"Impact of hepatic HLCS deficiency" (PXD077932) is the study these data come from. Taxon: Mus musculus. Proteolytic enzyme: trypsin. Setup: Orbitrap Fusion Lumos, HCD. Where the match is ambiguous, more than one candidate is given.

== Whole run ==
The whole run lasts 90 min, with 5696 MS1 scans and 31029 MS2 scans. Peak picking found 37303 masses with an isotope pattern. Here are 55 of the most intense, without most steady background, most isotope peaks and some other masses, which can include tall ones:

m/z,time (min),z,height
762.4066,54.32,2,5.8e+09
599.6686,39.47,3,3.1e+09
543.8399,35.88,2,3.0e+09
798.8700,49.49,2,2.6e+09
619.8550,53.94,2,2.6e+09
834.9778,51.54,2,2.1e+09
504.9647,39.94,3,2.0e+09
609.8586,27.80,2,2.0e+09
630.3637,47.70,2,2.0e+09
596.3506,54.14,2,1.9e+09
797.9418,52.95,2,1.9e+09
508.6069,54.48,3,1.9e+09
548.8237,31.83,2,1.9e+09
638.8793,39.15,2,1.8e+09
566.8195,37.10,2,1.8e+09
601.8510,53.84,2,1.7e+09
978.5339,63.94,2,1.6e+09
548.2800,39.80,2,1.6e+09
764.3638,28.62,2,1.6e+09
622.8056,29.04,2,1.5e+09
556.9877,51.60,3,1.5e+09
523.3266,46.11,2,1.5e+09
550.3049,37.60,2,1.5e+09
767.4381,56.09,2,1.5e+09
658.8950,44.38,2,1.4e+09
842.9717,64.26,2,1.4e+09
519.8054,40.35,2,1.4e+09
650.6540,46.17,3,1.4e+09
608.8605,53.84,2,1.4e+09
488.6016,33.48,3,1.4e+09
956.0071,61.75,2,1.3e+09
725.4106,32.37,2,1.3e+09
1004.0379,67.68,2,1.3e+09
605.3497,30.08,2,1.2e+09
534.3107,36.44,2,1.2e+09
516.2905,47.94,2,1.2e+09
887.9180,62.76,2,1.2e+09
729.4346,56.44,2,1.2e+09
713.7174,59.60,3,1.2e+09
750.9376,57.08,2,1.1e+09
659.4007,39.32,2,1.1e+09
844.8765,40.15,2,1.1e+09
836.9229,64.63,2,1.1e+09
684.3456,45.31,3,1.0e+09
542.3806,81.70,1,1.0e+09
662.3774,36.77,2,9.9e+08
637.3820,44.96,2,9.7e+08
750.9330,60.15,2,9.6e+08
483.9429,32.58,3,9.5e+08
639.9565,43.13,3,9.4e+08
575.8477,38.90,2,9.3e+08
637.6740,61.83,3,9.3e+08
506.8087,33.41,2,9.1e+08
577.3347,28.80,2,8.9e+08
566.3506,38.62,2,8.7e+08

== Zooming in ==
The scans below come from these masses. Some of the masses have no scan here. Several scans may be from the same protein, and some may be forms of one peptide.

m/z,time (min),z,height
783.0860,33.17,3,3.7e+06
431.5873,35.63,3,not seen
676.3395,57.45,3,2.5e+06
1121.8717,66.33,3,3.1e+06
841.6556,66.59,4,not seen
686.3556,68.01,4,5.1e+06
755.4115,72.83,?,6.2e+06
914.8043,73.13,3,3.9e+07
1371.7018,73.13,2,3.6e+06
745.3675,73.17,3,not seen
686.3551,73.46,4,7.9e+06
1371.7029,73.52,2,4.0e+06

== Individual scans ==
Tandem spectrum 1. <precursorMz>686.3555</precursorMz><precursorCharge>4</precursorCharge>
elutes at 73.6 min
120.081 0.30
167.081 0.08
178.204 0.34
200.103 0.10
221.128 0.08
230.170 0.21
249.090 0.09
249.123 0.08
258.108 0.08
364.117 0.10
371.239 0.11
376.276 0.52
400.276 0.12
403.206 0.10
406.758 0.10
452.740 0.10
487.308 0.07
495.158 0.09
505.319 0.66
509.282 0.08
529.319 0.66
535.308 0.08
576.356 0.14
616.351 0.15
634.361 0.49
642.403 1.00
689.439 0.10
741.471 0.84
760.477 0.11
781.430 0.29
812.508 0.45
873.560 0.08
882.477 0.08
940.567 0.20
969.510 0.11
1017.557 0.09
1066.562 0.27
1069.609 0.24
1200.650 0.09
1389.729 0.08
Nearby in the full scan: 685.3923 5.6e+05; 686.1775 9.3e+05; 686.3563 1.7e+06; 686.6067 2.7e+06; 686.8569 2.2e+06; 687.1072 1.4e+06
Sequence: [TMT6plex]-AVEIVAQEMM[Oxidation]TDLPSTFEEK[TMT6plex]
Reliability: 90%
Next best: [TMT6plex]-AVEIVAQEM[Oxidation]MTDLPSTFEEK[TMT6plex] (10%)
From: Sterol carrier protein 2 (Scp2, P32020)
Annotation under the best match:
120.081	imm F
200.103	int AQ
221.128	int TF-CO
230.170	intact tag
249.090	int M[Oxidation]T
249.123	int TF
258.108	int QE
364.117	int M[Oxidation]TD
376.276	y1
400.276	b2
487.308	y2-H2O
495.158	int MM[Oxidation]TD
505.319	y2
529.319	b3
616.351	y3-H2O
634.361	y3
642.403	b4
741.471	b5
781.430	y4
812.508	b6
882.477	y5
940.567	b7
969.510	y6
1066.562	y7
1069.609	b8
1200.650	b9

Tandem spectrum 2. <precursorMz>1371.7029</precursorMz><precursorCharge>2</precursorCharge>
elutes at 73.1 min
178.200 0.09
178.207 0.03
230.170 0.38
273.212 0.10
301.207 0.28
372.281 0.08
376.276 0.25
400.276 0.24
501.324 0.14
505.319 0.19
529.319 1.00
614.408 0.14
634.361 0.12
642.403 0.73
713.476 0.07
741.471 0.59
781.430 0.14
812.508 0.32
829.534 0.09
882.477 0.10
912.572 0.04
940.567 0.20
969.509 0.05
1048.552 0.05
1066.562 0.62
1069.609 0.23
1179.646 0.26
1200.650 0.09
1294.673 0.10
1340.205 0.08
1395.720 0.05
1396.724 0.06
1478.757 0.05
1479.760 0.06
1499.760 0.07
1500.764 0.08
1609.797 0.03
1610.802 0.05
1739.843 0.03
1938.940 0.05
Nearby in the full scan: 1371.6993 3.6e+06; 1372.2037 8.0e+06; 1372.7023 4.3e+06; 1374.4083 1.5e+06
Same neutral mass as scan 1, in a different charge state. Recurring here: scan 1's b9, y1, y2, y3, y4, y5, y6 and y7.
Sequence: [TMT6plex]-AVEIVAQEMM[Oxidation]TDLPSTFEEK[TMT6plex]
Reliability: 95%
From: Sterol carrier protein 2 (Scp2, P32020)
Annotation:
230.170	intact tag
273.212	a1
301.207	b1
372.281	a2
376.276	y1
400.276	b2
501.324	a3
505.319	y2
529.319	b3
614.408	a4
634.361	y3
642.403	b4
713.476	a5
741.471	b5
781.430	y4
812.508	b6
882.477	y5
912.572	a7
940.567	b7
969.509	y6
1048.552	y7-H2O
1066.562	y7
1069.609	b8
1179.646	y8
1200.650	b9
1294.673	y9
1395.720	y10
1396.724	y10+i
1478.757	y11-CH4SO
1479.760	y11-CH4SO+i
1499.760	b12-CH4SO
1500.764	b12-CH4SO+i
1609.797	y12-CH4SO
1610.802	y12-CH4SO+i

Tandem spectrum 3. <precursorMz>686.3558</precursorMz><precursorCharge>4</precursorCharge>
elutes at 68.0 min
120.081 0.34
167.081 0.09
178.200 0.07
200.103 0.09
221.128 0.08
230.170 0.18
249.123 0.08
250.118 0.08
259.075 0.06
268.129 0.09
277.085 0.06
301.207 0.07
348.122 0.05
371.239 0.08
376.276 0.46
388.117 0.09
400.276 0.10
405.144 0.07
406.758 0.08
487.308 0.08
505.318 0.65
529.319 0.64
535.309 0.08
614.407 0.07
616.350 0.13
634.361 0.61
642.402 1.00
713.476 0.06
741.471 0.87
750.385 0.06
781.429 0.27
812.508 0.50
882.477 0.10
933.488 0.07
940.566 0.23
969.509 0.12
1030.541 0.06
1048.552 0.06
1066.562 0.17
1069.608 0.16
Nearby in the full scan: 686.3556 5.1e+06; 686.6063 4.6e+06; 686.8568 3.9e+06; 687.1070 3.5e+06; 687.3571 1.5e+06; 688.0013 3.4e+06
The same precursor as scan 1, but 6 min earlier. A modification may sit on another residue here, which would move the fragments between the two sites. Shared peaks include scan 1's b8, y1, y2, y3, y4, y5, y6 and y7.
Sequence: [TMT6plex]-AVEIVAQEM[Oxidation]MTDLPSTFEEK[TMT6plex]
Reliability: 50%
Next best: [TMT6plex]-AVEIVAQEMM[Oxidation]TDLPSTFEEK[TMT6plex] (45%)
From: Sterol carrier protein 2 (Scp2, P32020)
Annotation under the best match:
120.081	imm F
200.103	int AQ
221.128	int TF-CO
230.170	intact tag
249.123	int TF
259.075	int EM[Oxidation]-H2O
277.085	int EM[Oxidation]
301.207	b1
348.122	int MTD
376.276	y1
400.276	b2
405.144	int QEM[Oxidation]
487.308	y2-H2O
505.318	y2
529.319	b3
614.407	a4
616.350	y3-H2O
634.361	y3
642.402	b4
713.476	a5
741.471	b5
781.429	y4
812.508	b6
882.477	y5
940.566	b7
969.509	y6
1048.552	y7-H2O
1066.562	y7
1069.608	b8

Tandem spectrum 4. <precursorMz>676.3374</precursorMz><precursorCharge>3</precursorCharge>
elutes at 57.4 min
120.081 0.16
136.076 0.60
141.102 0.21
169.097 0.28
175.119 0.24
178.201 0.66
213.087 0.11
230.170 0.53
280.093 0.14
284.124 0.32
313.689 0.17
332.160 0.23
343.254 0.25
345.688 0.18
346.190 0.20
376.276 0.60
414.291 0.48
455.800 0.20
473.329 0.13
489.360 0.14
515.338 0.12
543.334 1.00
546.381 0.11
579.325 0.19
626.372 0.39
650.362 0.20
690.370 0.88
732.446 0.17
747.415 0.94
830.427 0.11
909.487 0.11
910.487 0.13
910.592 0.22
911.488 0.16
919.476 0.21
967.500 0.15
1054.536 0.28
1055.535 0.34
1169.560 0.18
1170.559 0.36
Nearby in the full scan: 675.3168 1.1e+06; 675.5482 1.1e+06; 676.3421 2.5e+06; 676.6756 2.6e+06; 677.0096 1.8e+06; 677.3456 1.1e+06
Sequence: [TMT6plex]-LAEM[Oxidation]PADSGYPAYLGAR
Reliability: 90%
From: V-type proton ATPase catalytic subunit A (Atp6v1a, P50516)
Annotation:
136.076	imm Y
141.102	int PA-CO
169.097	int PA
175.119	y1
230.170	intact tag
284.124	int PAD
332.160	int YPA
343.254	b1
414.291	b2
515.338	a3
543.334	b3
579.325	y5
626.372	b4-CH4SO
650.362	y6
690.370	b4
747.415	y7
909.487	b7-CH4SO
910.487	y8
967.500	y9
1054.536	y10
1055.535	y10+i
1169.560	y11

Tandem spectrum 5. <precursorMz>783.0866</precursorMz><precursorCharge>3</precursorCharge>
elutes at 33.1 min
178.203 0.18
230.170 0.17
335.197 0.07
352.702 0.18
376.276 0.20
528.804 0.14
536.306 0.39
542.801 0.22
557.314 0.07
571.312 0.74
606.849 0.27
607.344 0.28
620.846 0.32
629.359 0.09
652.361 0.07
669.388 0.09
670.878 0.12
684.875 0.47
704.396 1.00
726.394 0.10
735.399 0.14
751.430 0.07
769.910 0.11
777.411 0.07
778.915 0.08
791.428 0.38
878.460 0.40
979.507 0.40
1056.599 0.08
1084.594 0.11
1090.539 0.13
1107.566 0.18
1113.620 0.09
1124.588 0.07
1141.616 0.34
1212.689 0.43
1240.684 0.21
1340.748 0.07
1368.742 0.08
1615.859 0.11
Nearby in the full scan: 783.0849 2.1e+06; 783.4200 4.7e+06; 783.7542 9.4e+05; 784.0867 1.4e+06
Sequence: [TMT6plex]-RGPEVTSQGVQTSSPAC[Carbamidomethyl]K[TMT6plex]
Reliability: 99%
From: Ataxin-2 (Atxn2, O70305)
Annotation:
230.170	intact tag
335.197	b4²⁺
352.702	y4²⁺
376.276	y1
536.306	y2
542.801	b8²⁺
571.312	b9²⁺
607.344	y3
620.846	b10²⁺
652.361	b4-NH3
669.388	b4
684.875	b11²⁺
704.396	y4
726.394	b12-H2O²⁺
735.399	b12²⁺
751.430	b5-NH3
769.910	b13-H2O²⁺
777.411	parent-NH3³⁺
778.915	b13²⁺
791.428	y5
878.460	y6
979.507	y7
1056.599	a8
1084.594	b8
1090.539	y8-NH3
1107.566	y8
1113.620	a9
1124.588	b9-NH3
1141.616	b9
1212.689	a10
1240.684	b10
1340.748	a11
1368.742	b11

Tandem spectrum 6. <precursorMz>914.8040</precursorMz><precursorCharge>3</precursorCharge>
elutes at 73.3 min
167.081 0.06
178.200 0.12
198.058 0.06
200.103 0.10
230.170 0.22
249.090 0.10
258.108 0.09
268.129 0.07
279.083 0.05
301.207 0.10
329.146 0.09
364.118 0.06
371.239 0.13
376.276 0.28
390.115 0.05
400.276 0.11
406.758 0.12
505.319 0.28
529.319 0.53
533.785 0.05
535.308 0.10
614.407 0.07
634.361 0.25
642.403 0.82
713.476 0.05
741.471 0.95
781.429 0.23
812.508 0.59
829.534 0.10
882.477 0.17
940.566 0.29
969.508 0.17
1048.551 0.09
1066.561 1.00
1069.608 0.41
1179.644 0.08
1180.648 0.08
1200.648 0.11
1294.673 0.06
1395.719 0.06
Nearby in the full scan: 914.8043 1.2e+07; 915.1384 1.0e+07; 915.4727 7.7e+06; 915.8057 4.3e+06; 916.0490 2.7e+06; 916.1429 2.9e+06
The same neutral mass as scan 2, in a different charge state and at about the same time. Recurring here: that scan's y3, y4, y5, y6, y7, y8, y9 and y10.
Sequence: [TMT6plex]-AVEIVAQEMM[Oxidation]TDLPSTFEEK[TMT6plex]
Reliability: 95%
Next best: [TMT6plex]-AVEIVAQEM[Oxidation]MTDLPSTFEEK[TMT6plex] (5%)
From: Sterol carrier protein 2 (Scp2, P32020)
Annotation under the best match:
200.103	int AQ
230.170	intact tag
249.090	int M[Oxidation]T
258.108	int QE
279.083	int MM[Oxidation]
301.207	b1
329.146	int AQE
364.118	int M[Oxidation]TD
376.276	y1
400.276	b2
505.319	y2
529.319	b3
533.785	y7²⁺
614.407	a4
634.361	y3
642.403	b4
713.476	a5
741.471	b5
781.429	y4
812.508	b6
882.477	y5
940.566	b7
969.508	y6
1048.551	y7-H2O
1066.561	y7
1069.608	b8
1179.644	y8
1180.648	y8+i
1200.648	b9
1294.673	y9
1395.719	y10

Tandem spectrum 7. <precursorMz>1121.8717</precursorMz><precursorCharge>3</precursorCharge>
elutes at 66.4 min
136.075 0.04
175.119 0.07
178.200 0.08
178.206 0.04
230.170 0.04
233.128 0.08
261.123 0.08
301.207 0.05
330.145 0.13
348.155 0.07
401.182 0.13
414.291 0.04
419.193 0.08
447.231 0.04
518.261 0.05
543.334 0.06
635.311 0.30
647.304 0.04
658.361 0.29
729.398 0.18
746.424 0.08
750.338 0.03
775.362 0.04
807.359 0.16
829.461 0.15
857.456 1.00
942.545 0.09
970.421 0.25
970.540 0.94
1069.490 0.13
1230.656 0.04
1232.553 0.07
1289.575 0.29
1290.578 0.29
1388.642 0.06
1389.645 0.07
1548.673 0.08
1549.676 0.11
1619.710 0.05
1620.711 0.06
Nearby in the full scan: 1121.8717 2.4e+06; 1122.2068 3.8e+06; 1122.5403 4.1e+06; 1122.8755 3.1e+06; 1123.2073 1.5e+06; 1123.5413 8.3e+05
Sequence: [TMT6plex]-ALEDAQIPYSAVEQAC[Carbamidomethyl]VGYVYGDSTSGQR
Reliability: 99%
From: Sterol carrier protein 2 (Scp2, P32020)
Annotation:
136.075	imm Y
175.119	y1
230.170	intact tag
233.128	int PY-CO
261.123	int PY
301.207	b1
330.145	int PYS-H2O
348.155	int PYS
414.291	b2
419.193	int PYSA
447.231	y4
518.261	int PYSAV
543.334	b3
635.311	y6
647.304	int PYSAVE
658.361	b4
729.398	b5
750.338	y7
807.359	y8
829.461	a6
857.456	b6
942.545	a7
970.421	y9
970.540	b7
1069.490	y10
1230.656	b9
1232.553	y11
1289.575	y12
1290.578	y12+i
1388.642	y13
1389.645	y13+i
1548.673	y14
1549.676	y14+i
1619.710	y15
1620.711	y15+i

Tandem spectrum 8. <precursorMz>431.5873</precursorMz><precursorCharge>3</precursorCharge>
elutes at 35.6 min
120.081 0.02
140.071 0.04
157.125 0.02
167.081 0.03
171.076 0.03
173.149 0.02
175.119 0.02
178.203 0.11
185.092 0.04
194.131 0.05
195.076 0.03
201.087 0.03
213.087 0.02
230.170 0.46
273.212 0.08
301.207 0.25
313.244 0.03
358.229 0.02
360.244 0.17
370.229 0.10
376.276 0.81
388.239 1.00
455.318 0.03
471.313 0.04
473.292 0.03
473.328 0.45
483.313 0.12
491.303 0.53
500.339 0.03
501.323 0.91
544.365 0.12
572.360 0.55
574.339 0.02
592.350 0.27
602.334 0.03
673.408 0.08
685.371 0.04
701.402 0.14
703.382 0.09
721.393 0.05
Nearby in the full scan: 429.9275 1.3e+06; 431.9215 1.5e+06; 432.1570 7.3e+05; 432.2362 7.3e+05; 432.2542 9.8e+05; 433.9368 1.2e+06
Sequence: [TMT6plex]-ASLAETDK[TMT6plex]
Reliability: 99%
From: V-type proton ATPase catalytic subunit A (Atp6v1a, P50516)
Annotation:
201.087	int AE
230.170	intact tag
273.212	a1
301.207	b1
360.244	a2
370.229	b2-H2O
376.276	y1
388.239	b2
473.292	y2-H2O
473.328	a3
483.313	b3-H2O
491.303	y2
501.323	b3
544.365	a4
572.360	b4
574.339	y3-H2O
592.350	y3
673.408	a5
701.402	b5
703.382	y4-H2O
721.393	y4

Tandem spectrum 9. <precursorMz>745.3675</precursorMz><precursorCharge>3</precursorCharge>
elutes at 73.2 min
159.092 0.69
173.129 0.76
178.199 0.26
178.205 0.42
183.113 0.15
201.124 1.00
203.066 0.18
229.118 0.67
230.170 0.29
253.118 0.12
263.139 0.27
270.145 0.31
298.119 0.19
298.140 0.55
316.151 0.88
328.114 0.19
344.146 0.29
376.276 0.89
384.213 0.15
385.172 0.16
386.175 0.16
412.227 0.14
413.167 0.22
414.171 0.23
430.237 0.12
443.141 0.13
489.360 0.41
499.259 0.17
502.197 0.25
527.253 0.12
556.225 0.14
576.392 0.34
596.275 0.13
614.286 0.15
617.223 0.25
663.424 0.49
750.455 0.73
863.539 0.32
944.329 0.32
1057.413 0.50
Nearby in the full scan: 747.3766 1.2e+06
Sequence: DPTGMDPDDIWQLSSSLK[TMT6plex]
Reliability: 99%
From: Signal peptidase complex subunit 2 (Spcs2, Q9CYN2)
Annotation:
159.092	imm W
230.170	intact tag
328.114	int DPD
344.146	int DDI
376.276	y1
443.141	int DPDD
489.360	y2
502.197	b5
576.392	y3
617.223	b6
663.424	y4
750.455	y5
863.539	y6
944.329	b9
1057.413	b10

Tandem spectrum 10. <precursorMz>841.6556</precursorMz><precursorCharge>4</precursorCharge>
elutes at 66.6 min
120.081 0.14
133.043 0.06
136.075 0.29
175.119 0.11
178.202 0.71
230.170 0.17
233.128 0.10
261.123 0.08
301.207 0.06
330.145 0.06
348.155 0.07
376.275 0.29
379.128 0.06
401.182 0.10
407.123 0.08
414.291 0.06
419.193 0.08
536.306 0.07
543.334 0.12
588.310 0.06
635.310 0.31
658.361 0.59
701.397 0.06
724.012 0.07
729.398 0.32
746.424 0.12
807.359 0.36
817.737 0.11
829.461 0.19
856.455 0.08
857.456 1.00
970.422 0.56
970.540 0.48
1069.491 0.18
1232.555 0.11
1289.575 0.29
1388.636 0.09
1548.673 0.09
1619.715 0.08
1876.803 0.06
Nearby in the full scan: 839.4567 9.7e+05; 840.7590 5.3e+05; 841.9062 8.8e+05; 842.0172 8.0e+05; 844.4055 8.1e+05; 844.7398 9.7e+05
Same neutral mass as scan 7, at another charge and at about the same time. Shared peaks include scan 7's y8, y9, y10, y11, y12, y13, y14 and y15.
Sequence: [TMT6plex]-ALEDAQIPYSAVEQAC[Carbamidomethyl]VGYVYGDSTSGQR
Reliability: 99%
From: Sterol carrier protein 2 (Scp2, P32020)
Annotation:
133.043	imm C(cam)
136.075	imm Y
175.119	y1
230.170	intact tag
233.128	int PY-CO
261.123	int PY
301.207	b1
330.145	int PYS-H2O
348.155	int PYS
414.291	b2
419.193	int PYSA
543.334	b3
635.310	y6
658.361	b4
729.398	b5
807.359	y8
829.461	a6
857.456	b6
970.422	y9
970.540	b7
1069.491	y10
1232.555	y11
1289.575	y12
1388.636	y13
1548.673	y14
1619.715	y15
1876.803	y17

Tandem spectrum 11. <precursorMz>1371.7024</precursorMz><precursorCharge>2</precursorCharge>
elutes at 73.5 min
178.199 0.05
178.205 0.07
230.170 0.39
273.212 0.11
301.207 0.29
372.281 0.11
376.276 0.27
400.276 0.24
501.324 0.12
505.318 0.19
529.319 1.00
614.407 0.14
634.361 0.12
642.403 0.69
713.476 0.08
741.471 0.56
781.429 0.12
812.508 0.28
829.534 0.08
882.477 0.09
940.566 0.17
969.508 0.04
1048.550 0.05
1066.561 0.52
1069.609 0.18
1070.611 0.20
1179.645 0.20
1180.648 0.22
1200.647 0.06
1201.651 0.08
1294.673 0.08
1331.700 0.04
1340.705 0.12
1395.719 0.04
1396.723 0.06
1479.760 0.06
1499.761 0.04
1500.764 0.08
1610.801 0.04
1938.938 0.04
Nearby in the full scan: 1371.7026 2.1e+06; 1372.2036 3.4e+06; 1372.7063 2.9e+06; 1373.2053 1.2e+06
Same neutral mass as scan 6, in a different charge state and at about the same time. Shared peaks include that scan's y3, y4, y5, y6, y7, y8, y9 and y10.
Sequence: [TMT6plex]-AVEIVAQEMM[Oxidation]TDLPSTFEEK[TMT6plex]
Reliability: 95%
From: Sterol carrier protein 2 (Scp2, P32020)
Annotation:
230.170	intact tag
273.212	a1
301.207	b1
372.281	a2
376.276	y1
400.276	b2
501.324	a3
505.318	y2
529.319	b3
614.407	a4
634.361	y3
642.403	b4
713.476	a5
741.471	b5
781.429	y4
812.508	b6
882.477	y5
940.566	b7
969.508	y6
1048.550	y7-H2O
1066.561	y7
1069.609	b8
1070.611	b8+i
1179.645	y8
1180.648	y8+i
1200.647	b9
1201.651	b9+i
1294.673	y9
1395.719	y10
1396.723	y10+i
1499.761	b12-CH4SO

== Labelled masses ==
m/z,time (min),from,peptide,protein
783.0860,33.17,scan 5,[TMT6plex]-RGPEVTSQGVQTSSPAC[Carbamidomethyl]K[TMT6plex],Atxn2
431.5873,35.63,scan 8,[TMT6plex]-ASLAETDK[TMT6plex],Atp6v1a
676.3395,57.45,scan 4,[TMT6plex]-LAEM[Oxidation]PADSGYPAYLGAR,Atp6v1a
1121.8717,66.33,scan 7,[TMT6plex]-ALEDAQIPYSAVEQAC[Carbamidomethyl]VGYVYGDSTSGQR,Scp2
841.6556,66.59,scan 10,[TMT6plex]-ALEDAQIPYSAVEQAC[Carbamidomethyl]VGYVYGDSTSGQR,Scp2
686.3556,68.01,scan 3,[TMT6plex]-AVEIVAQEM[Oxidation]MTDLPSTFEEK[TMT6plex] (site uncertain),Scp2
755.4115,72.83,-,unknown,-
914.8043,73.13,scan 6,[TMT6plex]-AVEIVAQEMM[Oxidation]TDLPSTFEEK[TMT6plex] (site uncertain),Scp2
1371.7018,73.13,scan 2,[TMT6plex]-AVEIVAQEMM[Oxidation]TDLPSTFEEK[TMT6plex],Scp2
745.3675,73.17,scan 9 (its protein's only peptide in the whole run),DPTGMDPDDIWQLSSSLK[TMT6plex],Spcs2 (rests on one peptide)
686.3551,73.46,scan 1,[TMT6plex]-AVEIVAQEMM[Oxidation]TDLPSTFEEK[TMT6plex] (site uncertain),Scp2
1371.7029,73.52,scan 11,[TMT6plex]-AVEIVAQEMM[Oxidation]TDLPSTFEEK[TMT6plex],Scp2

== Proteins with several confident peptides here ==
- Scans 1, 2, 3, 6, 7, 10 and 11: 2 peptides of Sterol carrier protein 2 (Scp2, P32020). These scans cover residues 46-74 and 251-270 of its 547 residues.
- Scans 4 and 8: 2 peptides of V-type proton ATPase catalytic subunit A (Atp6v1a, P50516). These scans cover residues 365-381 and 499-506 of its 617 residues.